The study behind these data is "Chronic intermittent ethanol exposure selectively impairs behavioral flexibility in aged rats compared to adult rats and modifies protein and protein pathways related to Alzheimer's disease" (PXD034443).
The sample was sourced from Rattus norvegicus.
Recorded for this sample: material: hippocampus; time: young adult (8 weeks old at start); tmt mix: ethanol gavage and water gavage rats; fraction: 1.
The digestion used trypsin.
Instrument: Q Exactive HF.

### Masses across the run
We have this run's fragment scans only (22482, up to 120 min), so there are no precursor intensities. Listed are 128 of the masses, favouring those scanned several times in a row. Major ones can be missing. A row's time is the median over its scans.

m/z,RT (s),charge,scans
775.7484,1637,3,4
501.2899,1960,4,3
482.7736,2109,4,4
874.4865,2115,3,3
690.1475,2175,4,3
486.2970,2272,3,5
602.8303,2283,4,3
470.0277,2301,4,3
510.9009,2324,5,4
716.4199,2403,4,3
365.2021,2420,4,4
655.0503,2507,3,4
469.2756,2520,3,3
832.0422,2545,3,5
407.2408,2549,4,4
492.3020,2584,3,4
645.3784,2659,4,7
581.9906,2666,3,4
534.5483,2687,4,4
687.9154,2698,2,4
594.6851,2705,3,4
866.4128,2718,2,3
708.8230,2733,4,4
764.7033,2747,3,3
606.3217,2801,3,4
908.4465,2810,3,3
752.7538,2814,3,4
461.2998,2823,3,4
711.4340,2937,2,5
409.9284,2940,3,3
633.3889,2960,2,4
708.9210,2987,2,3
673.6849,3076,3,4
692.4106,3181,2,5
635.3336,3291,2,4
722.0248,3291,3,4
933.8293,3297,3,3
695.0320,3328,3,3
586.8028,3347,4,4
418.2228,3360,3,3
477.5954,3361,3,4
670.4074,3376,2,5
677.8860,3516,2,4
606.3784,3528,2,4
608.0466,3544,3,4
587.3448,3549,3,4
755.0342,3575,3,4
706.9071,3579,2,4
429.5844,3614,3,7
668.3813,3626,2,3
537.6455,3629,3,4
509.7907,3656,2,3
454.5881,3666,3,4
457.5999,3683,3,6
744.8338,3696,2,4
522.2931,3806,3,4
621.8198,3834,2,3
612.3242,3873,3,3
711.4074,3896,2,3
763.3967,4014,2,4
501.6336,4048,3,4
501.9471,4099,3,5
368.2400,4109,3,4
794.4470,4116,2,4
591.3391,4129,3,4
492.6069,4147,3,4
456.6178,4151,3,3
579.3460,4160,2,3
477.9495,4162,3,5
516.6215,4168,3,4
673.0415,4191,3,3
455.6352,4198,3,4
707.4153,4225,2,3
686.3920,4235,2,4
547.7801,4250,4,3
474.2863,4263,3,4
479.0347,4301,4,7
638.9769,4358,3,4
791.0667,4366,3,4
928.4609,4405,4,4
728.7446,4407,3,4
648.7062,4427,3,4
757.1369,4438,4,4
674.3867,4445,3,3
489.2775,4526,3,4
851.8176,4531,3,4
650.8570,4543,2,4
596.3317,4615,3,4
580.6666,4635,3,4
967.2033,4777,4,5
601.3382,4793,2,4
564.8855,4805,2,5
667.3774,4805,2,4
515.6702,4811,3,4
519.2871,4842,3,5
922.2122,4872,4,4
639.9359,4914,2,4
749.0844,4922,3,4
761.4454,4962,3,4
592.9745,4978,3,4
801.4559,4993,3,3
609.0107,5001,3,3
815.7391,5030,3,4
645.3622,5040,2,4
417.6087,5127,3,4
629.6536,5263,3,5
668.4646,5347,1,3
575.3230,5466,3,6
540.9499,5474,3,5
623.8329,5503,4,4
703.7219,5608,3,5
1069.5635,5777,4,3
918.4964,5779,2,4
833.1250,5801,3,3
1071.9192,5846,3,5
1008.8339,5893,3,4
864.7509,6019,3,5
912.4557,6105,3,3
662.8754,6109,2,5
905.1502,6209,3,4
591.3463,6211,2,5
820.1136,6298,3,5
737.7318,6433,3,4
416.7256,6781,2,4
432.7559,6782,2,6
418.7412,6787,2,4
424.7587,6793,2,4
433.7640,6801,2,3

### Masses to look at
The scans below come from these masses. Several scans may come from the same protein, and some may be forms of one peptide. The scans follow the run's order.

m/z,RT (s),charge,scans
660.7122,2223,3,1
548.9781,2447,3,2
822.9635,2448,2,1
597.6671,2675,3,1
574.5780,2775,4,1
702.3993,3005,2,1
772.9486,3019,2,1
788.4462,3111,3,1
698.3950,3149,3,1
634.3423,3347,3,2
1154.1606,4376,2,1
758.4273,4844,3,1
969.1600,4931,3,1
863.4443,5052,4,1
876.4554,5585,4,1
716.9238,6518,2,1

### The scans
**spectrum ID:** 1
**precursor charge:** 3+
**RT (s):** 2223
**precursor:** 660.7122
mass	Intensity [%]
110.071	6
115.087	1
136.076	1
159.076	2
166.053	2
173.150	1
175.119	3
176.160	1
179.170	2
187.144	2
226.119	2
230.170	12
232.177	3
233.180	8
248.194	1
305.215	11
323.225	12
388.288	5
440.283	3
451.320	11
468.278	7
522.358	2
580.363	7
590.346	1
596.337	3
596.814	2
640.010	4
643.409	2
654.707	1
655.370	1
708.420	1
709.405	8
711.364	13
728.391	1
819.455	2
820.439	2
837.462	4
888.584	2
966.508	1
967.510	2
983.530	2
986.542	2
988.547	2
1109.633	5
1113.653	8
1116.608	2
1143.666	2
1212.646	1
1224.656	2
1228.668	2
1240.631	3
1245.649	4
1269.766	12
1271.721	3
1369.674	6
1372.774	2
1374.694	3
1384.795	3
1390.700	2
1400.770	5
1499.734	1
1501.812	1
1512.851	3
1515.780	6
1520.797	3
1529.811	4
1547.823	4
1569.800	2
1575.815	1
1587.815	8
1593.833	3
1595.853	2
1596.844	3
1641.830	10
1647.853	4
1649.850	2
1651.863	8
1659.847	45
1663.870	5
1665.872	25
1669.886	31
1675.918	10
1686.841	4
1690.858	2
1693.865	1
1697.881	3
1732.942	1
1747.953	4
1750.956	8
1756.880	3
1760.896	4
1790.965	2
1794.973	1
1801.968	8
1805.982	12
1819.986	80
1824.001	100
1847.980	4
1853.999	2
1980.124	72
Peak identities: 451.320: y1 | 580.363: y2 | 709.405: y3 | 837.462: y4 | 1269.766: y5 | 1384.795: y6 | 1512.851: y7 | 468.278: b1 | 596.337: b2 | 711.364: b3 | 1143.666: b4 | 1271.721: b5 | 1400.770: b6 | 1529.811: b7 | 819.455: y4-18 | 820.439: y4-17 | 440.283: a1 | 1372.774: a6 | 1501.812: a7 | 654.707: parent-18^3 | 1980.124: parent | 136.076: immonium Y | 305.215: whole tag
Sequence: [+304.2071]-YQDK[+304.2071]QEEK[+304.2071] (highly likely, 90%)
From: Microtubule-associated protein 1B (Map1b, P15205)

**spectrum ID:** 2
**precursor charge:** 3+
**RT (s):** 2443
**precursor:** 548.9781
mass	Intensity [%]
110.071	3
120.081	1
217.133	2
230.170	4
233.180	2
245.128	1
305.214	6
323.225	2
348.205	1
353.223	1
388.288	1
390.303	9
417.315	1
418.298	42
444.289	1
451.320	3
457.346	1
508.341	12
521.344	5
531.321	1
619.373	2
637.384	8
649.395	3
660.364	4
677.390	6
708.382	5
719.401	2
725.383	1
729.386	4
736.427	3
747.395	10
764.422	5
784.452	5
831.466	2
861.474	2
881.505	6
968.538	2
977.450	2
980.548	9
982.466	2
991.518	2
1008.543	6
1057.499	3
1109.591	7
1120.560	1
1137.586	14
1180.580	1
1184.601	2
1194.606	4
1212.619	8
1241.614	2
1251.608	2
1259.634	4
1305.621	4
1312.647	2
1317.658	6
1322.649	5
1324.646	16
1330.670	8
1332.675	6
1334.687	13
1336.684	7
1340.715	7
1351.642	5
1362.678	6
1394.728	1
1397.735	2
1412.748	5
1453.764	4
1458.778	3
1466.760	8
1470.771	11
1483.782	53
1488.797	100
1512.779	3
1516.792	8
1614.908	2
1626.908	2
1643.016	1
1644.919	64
Peak identities: 451.320: y1 | 508.341: y2 | 637.384: y3 | 784.452: y4 | 881.505: y5 | 968.538: y6 | 1184.601: y8 | 677.390: b3 | 764.422: b4 | 861.474: b5 | 1008.543: b6 | 1137.586: b7 | 1194.606: b8 | 619.373: y3-18 | 531.321: b2-17 | 660.364: b3-17 | 747.395: b4-17 | 991.518: b6-17 | 1120.560: b7-17 | 649.395: a3 | 736.427: a4 | 980.548: a6 | 1109.591: a7 | 1644.919: parent | 120.081: immonium F | 305.214: whole tag
Sequence: [+304.2071]-RSESPFEGK[+304.2071] (almost certain, 99%)
From: Microtubule-associated protein 1B (Map1b, P15205)

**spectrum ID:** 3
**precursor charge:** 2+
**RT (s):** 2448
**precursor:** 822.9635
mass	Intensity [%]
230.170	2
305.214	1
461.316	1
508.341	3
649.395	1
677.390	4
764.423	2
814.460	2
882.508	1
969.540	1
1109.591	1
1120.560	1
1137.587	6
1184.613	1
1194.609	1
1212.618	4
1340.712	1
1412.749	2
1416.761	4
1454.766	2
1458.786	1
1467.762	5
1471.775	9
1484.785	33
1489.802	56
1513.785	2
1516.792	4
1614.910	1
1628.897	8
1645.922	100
Same neutral mass as scan 2, in a different charge state and at about the same time. Shared peaks include scan 2's b3, b4, b7, b8, y2 and y8.
Peak identities: 508.341: y2 | 1184.613: y8 | 461.316: b1 | 677.390: b3 | 764.423: b4 | 1137.587: b7 | 1194.609: b8 | 1120.560: b7-17 | 649.395: a3 | 1109.591: a7 | 305.214: whole tag
Sequence: [+304.2071]-RSESPFEGK[+304.2071] (highly likely, 90%)
From: Microtubule-associated protein 1B (Map1b, P15205)

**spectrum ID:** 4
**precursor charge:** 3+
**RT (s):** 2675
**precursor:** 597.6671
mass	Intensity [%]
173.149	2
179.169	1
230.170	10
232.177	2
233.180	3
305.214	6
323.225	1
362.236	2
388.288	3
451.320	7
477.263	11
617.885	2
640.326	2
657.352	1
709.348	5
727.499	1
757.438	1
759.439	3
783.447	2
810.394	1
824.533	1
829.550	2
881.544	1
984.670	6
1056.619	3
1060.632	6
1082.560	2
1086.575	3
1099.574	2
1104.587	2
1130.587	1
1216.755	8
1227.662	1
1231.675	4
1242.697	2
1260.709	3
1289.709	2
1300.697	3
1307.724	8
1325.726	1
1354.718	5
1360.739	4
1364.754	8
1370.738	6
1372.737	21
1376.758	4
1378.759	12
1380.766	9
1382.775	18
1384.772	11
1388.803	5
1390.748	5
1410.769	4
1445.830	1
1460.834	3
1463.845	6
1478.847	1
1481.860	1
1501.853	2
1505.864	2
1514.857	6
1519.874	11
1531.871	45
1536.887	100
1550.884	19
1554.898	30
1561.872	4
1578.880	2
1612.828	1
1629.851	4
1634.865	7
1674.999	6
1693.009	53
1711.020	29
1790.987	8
Peak identities: 451.320: y1 | 984.670: y3 | 362.236: b1 | 477.263: b2 | 640.326: b3 | 1216.755: y5-98 | 709.348: b4-98 | 810.394: b5-98 | 1242.697: b6-98 | 1790.987: parent | 305.214: whole tag
Sequence: [+304.2071]-GDYS[+79.9663]TK[+304.2071]K[+304.2071] (highly likely, 90%)
From: Nectin-1 (Nectin1, A6J3U6)

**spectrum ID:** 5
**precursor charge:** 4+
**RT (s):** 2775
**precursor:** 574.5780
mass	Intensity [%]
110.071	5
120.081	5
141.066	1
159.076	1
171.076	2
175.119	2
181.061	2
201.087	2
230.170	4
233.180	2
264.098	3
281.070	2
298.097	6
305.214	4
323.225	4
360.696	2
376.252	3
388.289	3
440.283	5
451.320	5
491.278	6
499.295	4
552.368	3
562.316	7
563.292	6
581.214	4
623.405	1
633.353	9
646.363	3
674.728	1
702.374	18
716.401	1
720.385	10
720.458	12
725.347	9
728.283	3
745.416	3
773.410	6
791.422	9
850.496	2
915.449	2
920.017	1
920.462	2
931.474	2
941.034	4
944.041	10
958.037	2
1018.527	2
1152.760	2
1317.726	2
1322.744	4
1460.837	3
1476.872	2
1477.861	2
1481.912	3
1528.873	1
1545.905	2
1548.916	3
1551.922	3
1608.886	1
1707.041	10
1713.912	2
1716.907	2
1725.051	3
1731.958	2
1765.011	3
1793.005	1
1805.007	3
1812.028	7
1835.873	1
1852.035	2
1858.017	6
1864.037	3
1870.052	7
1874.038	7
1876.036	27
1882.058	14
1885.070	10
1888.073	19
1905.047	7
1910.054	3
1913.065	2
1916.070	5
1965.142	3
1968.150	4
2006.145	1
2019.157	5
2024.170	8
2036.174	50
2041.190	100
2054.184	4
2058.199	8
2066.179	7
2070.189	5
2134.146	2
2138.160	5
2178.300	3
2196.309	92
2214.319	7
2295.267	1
Peak identities: 451.320: y1 | 552.368: y2 | 623.405: y3 | 720.458: y4 | 1152.760: y5 | 1481.912: y8 | 1805.007: y10 | 376.252: b1 | 491.278: b2 | 1707.041: y10-98 | 716.401: b4-98 | 1477.861: b8-98 | 305.214: whole tag
Sequence: [+304.2071]-ADS[+79.9663]RESLK[+304.2071]PATK[+304.2071] (more likely than not, 65%); alternatively [+304.2071]-ADSRES[+79.9663]LK[+304.2071]PATK[+304.2071] (less likely, 25%)
Too few site-determining ions to place the modification firmly.
From: Microtubule-associated protein 1B (Map1b, P15205)

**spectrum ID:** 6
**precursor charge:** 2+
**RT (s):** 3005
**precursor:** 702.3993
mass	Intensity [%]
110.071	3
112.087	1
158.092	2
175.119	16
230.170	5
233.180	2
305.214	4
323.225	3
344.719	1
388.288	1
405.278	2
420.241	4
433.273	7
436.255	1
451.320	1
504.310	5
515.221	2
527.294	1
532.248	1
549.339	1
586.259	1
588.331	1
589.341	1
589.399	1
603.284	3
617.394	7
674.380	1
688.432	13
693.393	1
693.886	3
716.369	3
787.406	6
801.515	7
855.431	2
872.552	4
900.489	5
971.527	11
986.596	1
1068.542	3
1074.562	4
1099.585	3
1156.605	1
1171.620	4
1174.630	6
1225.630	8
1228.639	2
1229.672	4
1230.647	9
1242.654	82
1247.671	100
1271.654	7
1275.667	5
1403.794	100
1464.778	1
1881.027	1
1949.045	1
Peak identities: 175.119: y1 | 532.248: y4 | 603.284: y5 | 716.369: y6 | 787.406: y7 | 900.489: y8 | 971.527: y9 | 433.273: b1 | 504.310: b2 | 617.394: b3 | 688.432: b4 | 801.515: b5 | 872.552: b6 | 986.596: b7 | 1229.672: b9 | 158.092: y1-17 | 515.221: y4-17 | 586.259: y5-17 | 405.278: a1 | 589.399: a3 | 693.393: parent-18^2 | 693.886: parent-17^2 | 1403.794: parent | 112.087: immonium R-17 | 305.214: whole tag
Sequence: [+304.2071]-QALAIANQDR (almost certain, 99%)
From: Bridge-like lipid transfer protein family member 3A (Bltp3a, A0A8I5ZTR4)

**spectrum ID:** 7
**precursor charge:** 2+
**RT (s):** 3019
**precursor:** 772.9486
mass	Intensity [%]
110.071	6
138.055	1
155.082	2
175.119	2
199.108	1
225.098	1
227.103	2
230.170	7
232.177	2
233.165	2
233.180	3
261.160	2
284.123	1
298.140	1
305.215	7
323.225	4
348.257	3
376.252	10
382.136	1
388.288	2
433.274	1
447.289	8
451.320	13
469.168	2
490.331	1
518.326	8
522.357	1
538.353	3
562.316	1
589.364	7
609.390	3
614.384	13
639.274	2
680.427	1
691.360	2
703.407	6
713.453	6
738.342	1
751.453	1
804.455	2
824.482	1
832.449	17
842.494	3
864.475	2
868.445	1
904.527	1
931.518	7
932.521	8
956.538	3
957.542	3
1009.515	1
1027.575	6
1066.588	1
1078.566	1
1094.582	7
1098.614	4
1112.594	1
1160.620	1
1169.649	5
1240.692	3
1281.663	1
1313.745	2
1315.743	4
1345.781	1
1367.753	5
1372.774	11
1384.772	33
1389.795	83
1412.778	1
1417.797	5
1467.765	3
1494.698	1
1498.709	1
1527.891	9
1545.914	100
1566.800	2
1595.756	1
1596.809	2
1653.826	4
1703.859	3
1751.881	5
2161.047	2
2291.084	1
Peak identities: 451.320: y1 | 614.384: y2 | 713.453: y3 | 842.494: y4 | 956.538: y5 | 1027.575: y6 | 1098.614: y7 | 1169.649: y8 | 376.252: b1 | 447.289: b2 | 518.326: b3 | 589.364: b4 | 703.407: b5 | 832.449: b6 | 931.518: b7 | 1094.582: b8 | 824.482: y4-18 | 348.257: a1 | 490.331: a3 | 804.455: a6 | 1066.588: a8 | 305.215: whole tag | 957.542: y5 M+1
Sequence: [+304.2071]-AAAANEVYK[+304.2071] (almost certain, 99%)
From: Cytokine-like nuclear factor N-PAC (Glyr1, Q5RKH0)

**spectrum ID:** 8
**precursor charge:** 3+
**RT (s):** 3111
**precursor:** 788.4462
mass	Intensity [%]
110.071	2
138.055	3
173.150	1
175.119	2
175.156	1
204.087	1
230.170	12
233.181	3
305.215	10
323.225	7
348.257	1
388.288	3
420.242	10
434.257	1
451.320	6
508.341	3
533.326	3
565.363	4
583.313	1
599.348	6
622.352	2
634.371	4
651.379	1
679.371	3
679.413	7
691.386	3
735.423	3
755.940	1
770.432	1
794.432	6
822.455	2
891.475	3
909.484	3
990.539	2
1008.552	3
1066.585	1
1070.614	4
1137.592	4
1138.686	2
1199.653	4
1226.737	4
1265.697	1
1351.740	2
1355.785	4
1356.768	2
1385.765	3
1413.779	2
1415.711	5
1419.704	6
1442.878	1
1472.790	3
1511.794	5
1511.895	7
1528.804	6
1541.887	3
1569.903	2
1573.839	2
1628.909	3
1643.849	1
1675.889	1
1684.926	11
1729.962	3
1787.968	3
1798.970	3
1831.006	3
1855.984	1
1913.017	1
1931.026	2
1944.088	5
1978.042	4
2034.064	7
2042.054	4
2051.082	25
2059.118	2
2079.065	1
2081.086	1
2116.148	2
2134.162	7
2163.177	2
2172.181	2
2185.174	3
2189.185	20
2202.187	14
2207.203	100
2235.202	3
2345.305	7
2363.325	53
Peak identities: 451.320: y1 | 508.341: y2 | 565.363: y3 | 679.413: y4 | 794.432: y5 | 1226.737: y6 | 1355.785: y7 | 1541.887: y9 | 1628.909: y10 | 1729.962: y11 | 1831.006: y12 | 1944.088: y13 | 420.242: b1 | 533.326: b2 | 634.371: b3 | 735.423: b4 | 822.455: b5 | 909.484: b6 | 1008.552: b7 | 1137.592: b8 | 1569.903: b9 | 1684.926: b10 | 1798.970: b11 | 1855.984: b12 | 1913.017: b13 | 891.475: b6-18 | 990.539: b7-18 | 2363.325: parent | 305.215: whole tag
Sequence: [+304.2071]-DLTTSSVEK[+304.2071]DNGGK[+304.2071] (almost certain, 99%)
From: Microtubule-associated protein 1B (Map1b, P15205)

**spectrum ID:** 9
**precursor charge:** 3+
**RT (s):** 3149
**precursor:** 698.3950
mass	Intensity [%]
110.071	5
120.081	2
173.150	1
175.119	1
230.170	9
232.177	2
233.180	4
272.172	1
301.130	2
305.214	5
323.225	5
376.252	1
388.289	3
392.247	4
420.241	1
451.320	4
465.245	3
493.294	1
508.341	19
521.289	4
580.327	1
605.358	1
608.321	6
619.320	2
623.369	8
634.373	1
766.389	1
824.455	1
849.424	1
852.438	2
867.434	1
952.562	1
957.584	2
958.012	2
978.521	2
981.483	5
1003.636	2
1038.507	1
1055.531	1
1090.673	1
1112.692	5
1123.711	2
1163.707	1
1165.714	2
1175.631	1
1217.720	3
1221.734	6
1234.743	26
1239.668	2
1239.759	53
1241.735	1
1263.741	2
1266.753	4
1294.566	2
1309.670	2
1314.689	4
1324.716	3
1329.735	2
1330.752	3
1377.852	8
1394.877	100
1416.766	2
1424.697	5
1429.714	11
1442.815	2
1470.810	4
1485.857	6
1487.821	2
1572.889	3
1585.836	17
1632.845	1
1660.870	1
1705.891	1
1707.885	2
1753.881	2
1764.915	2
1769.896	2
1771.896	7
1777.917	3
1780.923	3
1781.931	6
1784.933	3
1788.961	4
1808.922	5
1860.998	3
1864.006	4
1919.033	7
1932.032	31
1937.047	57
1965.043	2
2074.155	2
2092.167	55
Peak identities: 451.320: y1 | 508.341: y2 | 623.369: y3 | 1112.692: y5 | 1241.735: y6 | 1485.857: y8 | 1572.889: y9 | 392.247: b1 | 521.289: b2 | 608.321: b3 | 852.438: b5 | 981.483: b6 | 1038.507: b7 | 1470.810: b8 | 1585.836: b9 | 605.358: y3-18 | 493.294: a2 | 580.327: a3 | 1442.815: a8 | 120.081: immonium F | 305.214: whole tag
Sequence: [+304.2071]-SESPFEGK[+304.2071]N[+0.9840]GK[+304.2071] (almost certain, 99%)
From: Microtubule-associated protein 1B (Map1b, P15205)

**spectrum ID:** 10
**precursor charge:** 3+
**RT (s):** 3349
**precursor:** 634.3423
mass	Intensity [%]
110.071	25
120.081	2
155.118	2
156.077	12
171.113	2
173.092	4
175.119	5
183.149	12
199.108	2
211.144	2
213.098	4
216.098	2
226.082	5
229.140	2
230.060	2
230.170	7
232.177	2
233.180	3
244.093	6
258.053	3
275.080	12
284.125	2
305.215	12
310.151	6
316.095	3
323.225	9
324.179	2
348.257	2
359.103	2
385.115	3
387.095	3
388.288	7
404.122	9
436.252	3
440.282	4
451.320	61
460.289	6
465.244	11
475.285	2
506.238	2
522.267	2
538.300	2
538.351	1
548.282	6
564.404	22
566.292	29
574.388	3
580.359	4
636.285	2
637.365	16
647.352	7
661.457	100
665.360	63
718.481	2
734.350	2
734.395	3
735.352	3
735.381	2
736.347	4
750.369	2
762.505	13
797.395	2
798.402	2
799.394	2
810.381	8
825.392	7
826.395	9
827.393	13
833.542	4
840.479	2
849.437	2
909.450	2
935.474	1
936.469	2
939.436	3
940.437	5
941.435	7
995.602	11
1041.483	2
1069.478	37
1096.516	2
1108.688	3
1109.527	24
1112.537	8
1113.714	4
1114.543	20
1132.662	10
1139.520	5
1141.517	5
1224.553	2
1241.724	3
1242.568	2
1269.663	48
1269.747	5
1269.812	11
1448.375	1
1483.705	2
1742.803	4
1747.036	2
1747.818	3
Peak identities: 451.320: y1 | 564.404: y2 | 661.457: y3 | 762.505: y4 | 833.542: y5 | 465.244: b1 | 566.292: b2 | 665.360: b3 | 825.392: b4 | 939.436: b5 | 1139.520: b7 | 548.282: b2-18 | 647.352: b3-18 | 538.300: a2 | 637.365: a3 | 797.395: a4 | 171.113: internal-TP-28 | 173.092: internal-AT | 183.149: internal-PI-28 | 199.108: internal-TP | 211.144: internal-PI | 216.098: internal-NE-28 | 226.082: internal-NE-18 | 244.093: internal-NE | 275.080: internal-C[+57.0215]N | 404.122: internal-C[+57.0215]NE | 305.215: whole tag
Sequence: [+304.2071]-C[+57.0215]TVC[+57.0215]NEATPIK[+304.2071] (almost certain, 99%)
From: Type 2 phosphatidylinositol 4,5-bisphosphate 4-phosphatase (Pip4p2, Q4V888)

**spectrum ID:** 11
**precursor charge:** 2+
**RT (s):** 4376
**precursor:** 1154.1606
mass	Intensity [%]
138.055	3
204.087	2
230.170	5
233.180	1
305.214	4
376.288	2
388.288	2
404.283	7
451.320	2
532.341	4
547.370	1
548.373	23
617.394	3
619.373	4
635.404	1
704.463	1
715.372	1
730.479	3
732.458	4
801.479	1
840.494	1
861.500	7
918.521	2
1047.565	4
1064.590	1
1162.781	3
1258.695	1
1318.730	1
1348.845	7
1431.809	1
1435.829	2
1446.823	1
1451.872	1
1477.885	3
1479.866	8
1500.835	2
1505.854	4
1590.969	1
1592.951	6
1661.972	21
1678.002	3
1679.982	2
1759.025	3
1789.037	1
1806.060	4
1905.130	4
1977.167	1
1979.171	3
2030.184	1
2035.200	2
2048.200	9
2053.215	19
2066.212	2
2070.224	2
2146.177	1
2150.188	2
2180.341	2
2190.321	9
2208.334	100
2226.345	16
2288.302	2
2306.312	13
Peak identities: 451.320: y1 | 548.373: y2 | 715.372: y3 | 1446.823: y7 | 404.283: b1 | 532.341: b2 | 619.373: b3 | 732.458: b4 | 861.500: b5 | 918.521: b6 | 1047.565: b7 | 1479.866: b8 | 1592.951: b9 | 617.394: y3-98 | 730.479: y4-98 | 1162.781: y5-98 | 1348.845: y7-98 | 1477.885: y8-98 | 1590.969: y9-98 | 1678.002: y10-98 | 1806.060: y11-98 | 1661.972: b10-98 | 1759.025: b11-98 | 376.288: a1 | 704.463: a4 | 1451.872: a8 | 305.214: whole tag
Sequence: [+304.2071]-VQSLEGEK[+304.2071]LS[+79.9663]PK[+304.2071] (almost certain, 99%)
From: Microtubule-associated protein 1B (Map1b, P15205)

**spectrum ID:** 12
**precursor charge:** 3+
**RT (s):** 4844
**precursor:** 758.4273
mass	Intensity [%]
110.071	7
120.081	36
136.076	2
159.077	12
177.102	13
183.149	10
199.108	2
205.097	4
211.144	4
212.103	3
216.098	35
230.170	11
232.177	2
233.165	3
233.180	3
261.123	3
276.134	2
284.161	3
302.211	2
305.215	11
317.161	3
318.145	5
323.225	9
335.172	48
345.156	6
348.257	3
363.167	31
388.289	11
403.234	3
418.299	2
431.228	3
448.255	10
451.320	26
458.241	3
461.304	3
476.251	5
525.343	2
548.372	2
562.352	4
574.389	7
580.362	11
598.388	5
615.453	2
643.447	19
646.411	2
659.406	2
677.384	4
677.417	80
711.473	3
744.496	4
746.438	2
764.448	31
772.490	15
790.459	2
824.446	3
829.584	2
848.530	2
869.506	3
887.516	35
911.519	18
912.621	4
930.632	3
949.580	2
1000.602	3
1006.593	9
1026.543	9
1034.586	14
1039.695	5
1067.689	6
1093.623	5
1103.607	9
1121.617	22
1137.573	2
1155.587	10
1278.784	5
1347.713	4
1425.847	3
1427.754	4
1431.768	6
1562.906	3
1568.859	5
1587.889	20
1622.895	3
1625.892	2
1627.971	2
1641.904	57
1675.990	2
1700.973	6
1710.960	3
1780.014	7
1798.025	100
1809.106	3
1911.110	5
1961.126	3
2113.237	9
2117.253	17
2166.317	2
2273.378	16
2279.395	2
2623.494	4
Peak identities: 451.320: y1 | 580.362: y2 | 677.417: y3 | 764.448: y4 | 911.519: y5 | 1026.543: y6 | 1155.587: y7 | 1587.889: y8 | 1700.973: y9 | 1798.025: y10 | 1911.110: y11 | 1093.623: y14^2 | 159.077: b2 | 216.098: b3 | 363.167: b4 | 476.251: b5 | 562.352: y2-18 | 659.406: y3-18 | 746.438: y4-18 | 1137.573: y7-18 | 1780.014: y10-18 | 345.156: b4-18 | 458.241: b5-18 | 335.172: a4 | 448.255: a5 | 177.102: internal-GF-28 | 183.149: internal-IP-28 | 205.097: internal-GF | 211.144: internal-IP | 276.134: internal-AGF | 643.447: internal-PIK[+304.2071] | 677.384: internal-K[+304.2071]ED | 772.490: internal-PIK[+304.2071]E | 790.459: internal-IK[+304.2071]ED | 824.446: internal-K[+304.2071]EDF | 887.516: internal-PIK[+304.2071]ED | 1034.586: internal-PIK[+304.2071]EDF | 120.081: immonium F | 305.215: whole tag
Sequence: SAGFIPIK[+304.2071]EDFSPEK[+304.2071] (almost certain, 99%)
From: Microtubule-associated protein 1B (Map1b, P15205)

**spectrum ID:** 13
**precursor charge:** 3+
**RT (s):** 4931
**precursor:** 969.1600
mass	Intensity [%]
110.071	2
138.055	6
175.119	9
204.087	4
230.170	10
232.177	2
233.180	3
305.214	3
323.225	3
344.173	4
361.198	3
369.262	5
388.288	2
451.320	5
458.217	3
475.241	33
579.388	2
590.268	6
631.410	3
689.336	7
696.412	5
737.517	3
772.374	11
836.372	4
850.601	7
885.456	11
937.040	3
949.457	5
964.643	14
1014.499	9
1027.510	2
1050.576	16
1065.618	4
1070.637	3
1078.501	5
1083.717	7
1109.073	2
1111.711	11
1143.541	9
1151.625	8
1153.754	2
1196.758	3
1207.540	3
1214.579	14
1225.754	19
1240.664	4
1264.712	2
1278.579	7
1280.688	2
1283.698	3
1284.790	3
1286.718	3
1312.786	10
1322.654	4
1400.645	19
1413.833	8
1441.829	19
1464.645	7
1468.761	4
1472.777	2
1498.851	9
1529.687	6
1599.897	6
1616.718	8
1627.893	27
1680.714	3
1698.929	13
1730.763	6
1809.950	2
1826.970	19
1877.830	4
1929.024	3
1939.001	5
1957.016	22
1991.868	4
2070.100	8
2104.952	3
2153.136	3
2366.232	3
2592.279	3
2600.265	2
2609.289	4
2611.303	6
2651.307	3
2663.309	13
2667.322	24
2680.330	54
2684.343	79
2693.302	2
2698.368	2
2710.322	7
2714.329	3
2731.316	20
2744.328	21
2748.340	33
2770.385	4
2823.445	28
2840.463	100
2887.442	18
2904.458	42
Peak identities: 175.119: y1 | 361.198: y2 | 475.241: y3 | 590.268: y4 | 689.336: y5 | 836.372: y6 | 949.457: y7 | 1078.501: y8 | 1207.540: y9 | 1278.579: y10 | 1464.645: y12 | 1680.714: y14 | 737.517: b1 | 369.262: b1^2 | 850.601: b2 | 964.643: b3 | 1111.711: b4 | 1225.754: b5 | 1312.786: b6 | 1441.829: b7 | 1498.851: b8 | 1627.893: b9 | 1698.929: b10 | 1957.016: b12 | 2070.100: b13 | 1109.073: b14^2 | 344.173: y2-17 | 458.217: y3-17 | 772.374: y6-64 | 885.456: y7-64 | 1014.499: y8-64 | 1143.541: y9-64 | 1214.579: y10-64 | 1400.645: y12-64 | 1529.687: y13-64 | 1616.718: y14-64 | 1730.763: y15-64 | 1877.830: y16-64 | 1991.868: y17-64 | 2104.952: y18-64 | 1809.950: b11-18 | 1939.001: b12-18 | 2153.136: b14-64 | 2714.329: b18-17 | 1083.717: a4 | 1284.790: a6 | 1413.833: a7 | 1599.897: a9 | 1929.024: a12 | 305.214: whole tag
Sequence: [+304.2071]-K[+304.2071]LNFNSEGEAEELM[+15.9949]VDNWR (almost certain, 99%)
From: Carbonic anhydrase 2 (Ca2, P27139)

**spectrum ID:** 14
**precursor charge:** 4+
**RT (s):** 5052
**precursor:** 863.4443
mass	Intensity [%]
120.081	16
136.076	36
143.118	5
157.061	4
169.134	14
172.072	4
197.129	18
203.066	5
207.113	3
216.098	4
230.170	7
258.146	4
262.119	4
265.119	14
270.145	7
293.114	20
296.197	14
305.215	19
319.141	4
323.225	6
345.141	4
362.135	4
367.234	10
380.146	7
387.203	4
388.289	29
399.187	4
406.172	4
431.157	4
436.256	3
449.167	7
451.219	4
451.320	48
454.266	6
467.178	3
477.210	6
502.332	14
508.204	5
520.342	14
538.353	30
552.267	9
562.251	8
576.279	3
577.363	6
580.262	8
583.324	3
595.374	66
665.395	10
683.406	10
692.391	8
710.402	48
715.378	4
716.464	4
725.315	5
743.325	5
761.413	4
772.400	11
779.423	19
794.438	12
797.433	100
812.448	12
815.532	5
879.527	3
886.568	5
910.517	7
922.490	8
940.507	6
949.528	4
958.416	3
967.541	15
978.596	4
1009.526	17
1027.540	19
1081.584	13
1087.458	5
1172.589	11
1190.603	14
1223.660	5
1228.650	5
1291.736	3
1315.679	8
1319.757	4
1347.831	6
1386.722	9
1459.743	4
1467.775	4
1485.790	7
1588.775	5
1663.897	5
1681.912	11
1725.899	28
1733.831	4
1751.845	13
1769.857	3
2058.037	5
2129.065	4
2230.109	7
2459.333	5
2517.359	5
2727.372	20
Peak identities: 451.320: y1 | 538.353: y2 | 595.374: y3 | 710.402: y4 | 797.433: y5 | 910.517: y6 | 967.541: y7 | 1081.584: y8 | 1228.650: y9 | 1315.679: y10 | 1386.722: y11 | 1485.790: y12 | 1681.912: y14 | 293.114: b2 | 380.146: b3 | 467.178: b4 | 580.262: b5 | 743.325: b6 | 958.416: b8 | 1087.458: b9 | 1769.857: b12 | 520.342: y2-18 | 577.363: y3-18 | 692.391: y4-18 | 779.423: y5-18 | 949.528: y7-18 | 1467.775: y12-18 | 1663.897: y14-18 | 362.135: b3-18 | 449.167: b4-18 | 562.251: b5-18 | 725.315: b6-18 | 1751.845: b12-18 | 265.119: a2 | 552.267: a5 | 169.134: internal-PV-28 | 172.072: internal-NG | 197.129: internal-PV | 203.066: internal-SD | 216.098: internal-SQ | 258.146: internal-VAS | 262.119: internal-FN | 296.197: internal-PVV | 319.141: internal-FNG | 345.141: internal-SQE | 367.234: internal-PVVA | 406.172: internal-SFNG | 451.219: internal-SSLY | 454.266: internal-PVVAS | 508.204: internal-YSQE | 665.395: internal-YSK[+304.2071]-18 | 683.406: internal-YSK[+304.2071] | 716.464: internal-SK[+304.2071]PV | 812.448: internal-EYSK[+304.2071] | 120.081: immonium F | 136.076: immonium Y | 305.215: whole tag
Sequence: YESSLYSQEYSK[+304.2071]PVVASFNGLSDGSK[+304.2071] (almost certain, 99%)
From: Microtubule-associated protein 1B (Map1b, P15205)

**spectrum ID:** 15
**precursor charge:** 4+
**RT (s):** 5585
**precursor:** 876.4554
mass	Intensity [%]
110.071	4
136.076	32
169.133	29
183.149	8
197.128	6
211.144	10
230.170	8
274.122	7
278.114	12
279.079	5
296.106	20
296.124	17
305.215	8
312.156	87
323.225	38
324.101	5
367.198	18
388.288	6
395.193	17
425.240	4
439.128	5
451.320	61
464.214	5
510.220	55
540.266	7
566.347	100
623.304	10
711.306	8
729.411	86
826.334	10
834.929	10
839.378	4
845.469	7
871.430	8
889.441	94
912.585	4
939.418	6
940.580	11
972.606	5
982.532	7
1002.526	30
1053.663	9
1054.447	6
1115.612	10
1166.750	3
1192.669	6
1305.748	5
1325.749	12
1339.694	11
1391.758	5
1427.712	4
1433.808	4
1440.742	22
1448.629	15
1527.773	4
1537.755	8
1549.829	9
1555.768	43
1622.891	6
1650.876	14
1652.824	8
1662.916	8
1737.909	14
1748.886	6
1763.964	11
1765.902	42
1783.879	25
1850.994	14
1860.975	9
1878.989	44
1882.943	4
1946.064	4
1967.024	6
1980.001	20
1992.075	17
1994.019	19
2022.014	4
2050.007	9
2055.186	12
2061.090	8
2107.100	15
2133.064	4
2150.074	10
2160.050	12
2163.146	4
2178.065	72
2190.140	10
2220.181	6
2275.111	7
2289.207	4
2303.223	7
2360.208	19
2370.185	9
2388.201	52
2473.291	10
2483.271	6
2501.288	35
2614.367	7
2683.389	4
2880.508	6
Peak identities: 451.320: y1 | 566.347: y2 | 729.411: y3 | 889.441: y4 | 1002.526: y5 | 1115.612: y6 | 1325.749: y8 | 2050.007: b17 | 2178.065: b18 | 2275.111: b19 | 2388.201: b20 | 2501.288: b21 | 2614.367: b22 | 871.430: y4-18 | 2160.050: b18-18 | 2370.185: b20-18 | 2483.271: b21-18 | 2022.014: a17 | 2150.074: a18 | 2360.208: a20 | 2473.291: a21 | 312.156: internal-PVD | 425.240: internal-PVDI | 439.128: internal-C[+57.0215]YD | 540.266: internal-PVDID | 110.071: immonium H | 136.076: immonium Y | 305.215: whole tag
Sequence: [+304.2071]-QSPVDIDTGTAQ[-17.0265]HDPSLQPLLIC[+57.0215]YDK[+304.2071] (less likely, 15%); alternatively [+304.2071]-Q[-17.0265]SPVDIDTGTAQHDPSLQPLLIC[+57.0215]YDK[+304.2071] (less likely, 10%); alternatively [+304.2071]-QSPVDIDTGTAQHDPSLQ[-17.0265]PLLIC[+57.0215]YDK[+304.2071] (less likely, 10%); alternatively another sequence or form (more likely than not, 65%)
Too few site-determining ions to place the modification firmly.
From: Carbonic anhydrase 2 (Ca2, P27139), if the peptide is right

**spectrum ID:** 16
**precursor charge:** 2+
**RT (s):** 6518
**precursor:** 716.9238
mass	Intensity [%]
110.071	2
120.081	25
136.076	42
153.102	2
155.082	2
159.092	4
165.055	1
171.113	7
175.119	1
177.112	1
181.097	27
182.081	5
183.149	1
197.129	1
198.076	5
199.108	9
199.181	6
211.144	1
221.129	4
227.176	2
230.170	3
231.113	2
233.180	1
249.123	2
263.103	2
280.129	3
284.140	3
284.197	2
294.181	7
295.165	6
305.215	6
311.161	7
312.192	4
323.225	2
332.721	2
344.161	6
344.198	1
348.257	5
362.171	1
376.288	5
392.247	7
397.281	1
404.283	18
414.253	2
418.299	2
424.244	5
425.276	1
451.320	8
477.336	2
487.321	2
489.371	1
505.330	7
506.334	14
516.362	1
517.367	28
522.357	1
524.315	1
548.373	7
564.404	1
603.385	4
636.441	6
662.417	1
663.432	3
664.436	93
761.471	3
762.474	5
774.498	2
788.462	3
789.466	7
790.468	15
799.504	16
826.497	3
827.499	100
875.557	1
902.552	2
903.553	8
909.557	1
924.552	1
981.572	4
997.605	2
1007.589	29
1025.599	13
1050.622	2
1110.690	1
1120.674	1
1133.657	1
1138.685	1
Peak identities: 182.081: y1 | 295.165: y2 | 404.283: b1 | 517.367: b2 | 664.436: b3 | 827.499: b4 | 924.552: b5 | 1025.599: b6 | 1138.685: b7 | 1007.589: b6-18 | 1120.674: b7-18 | 376.288: a1 | 489.371: a2 | 636.441: a3 | 799.504: a4 | 997.605: a6 | 1110.690: a7 | 171.113: internal-PT-28 | 181.097: internal-PT-18 | 199.108: internal-PT | 199.181: internal-LL-28 | 227.176: internal-LL | 294.181: internal-PTL-18 | 312.192: internal-PTL | 344.161: internal-YPT-18 | 362.171: internal-YPT | 425.276: internal-PTLL | 120.081: immonium F | 136.076: immonium Y | 305.215: whole tag
Sequence: [+304.2071]-VLFYPTLLY (almost certain, 99%)
From: Phosphatidylglycerophosphatase and protein-tyrosine phosphatase 1 (Ptpmt1, A6HN92)

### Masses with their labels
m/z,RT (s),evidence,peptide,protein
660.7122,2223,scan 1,[+304.2071]-YQDK[+304.2071]QEEK[+304.2071],Map1b
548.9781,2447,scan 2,[+304.2071]-RSESPFEGK[+304.2071],Map1b
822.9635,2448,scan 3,[+304.2071]-RSESPFEGK[+304.2071],Map1b
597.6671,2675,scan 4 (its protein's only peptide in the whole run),[+304.2071]-GDYS[+79.9663]TK[+304.2071]K[+304.2071],Nectin1 (rests on one peptide)
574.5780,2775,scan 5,[+304.2071]-ADS[+79.9663]RESLK[+304.2071]PATK[+304.2071] (site uncertain),Map1b
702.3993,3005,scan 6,[+304.2071]-QALAIANQDR,Bltp3a
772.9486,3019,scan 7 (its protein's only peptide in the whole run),[+304.2071]-AAAANEVYK[+304.2071],Glyr1 (rests on one peptide)
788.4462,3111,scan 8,[+304.2071]-DLTTSSVEK[+304.2071]DNGGK[+304.2071],Map1b
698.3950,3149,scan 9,[+304.2071]-SESPFEGK[+304.2071]N[+0.9840]GK[+304.2071],Map1b
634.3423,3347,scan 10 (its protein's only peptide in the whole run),[+304.2071]-C[+57.0215]TVC[+57.0215]NEATPIK[+304.2071],Pip4p2 (rests on one peptide)
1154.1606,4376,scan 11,[+304.2071]-VQSLEGEK[+304.2071]LS[+79.9663]PK[+304.2071],Map1b
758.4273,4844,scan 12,SAGFIPIK[+304.2071]EDFSPEK[+304.2071],Map1b
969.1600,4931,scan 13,[+304.2071]-K[+304.2071]LNFNSEGEAEELM[+15.9949]VDNWR,Ca2
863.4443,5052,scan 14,YESSLYSQEYSK[+304.2071]PVVASFNGLSDGSK[+304.2071],Map1b
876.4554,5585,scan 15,[+304.2071]-QSPVDIDTGTAQ[-17.0265]HDPSLQPLLIC[+57.0215]YDK[+304.2071] (only a guess),"Ca2, if the peptide is right"
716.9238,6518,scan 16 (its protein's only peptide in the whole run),[+304.2071]-VLFYPTLLY,Ptpmt1 (rests on one peptide)

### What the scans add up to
- Scans 1, 2, 3, 5, 8, 9, 11, 12 and 14: 8 peptides of Microtubule-associated protein 1B (Map1b, P15205). These scans cover residues 539-550, 1159-1184, 1417-1428, 1446-1468, 1763-1774 and 1843-1856 of its 2461 residues.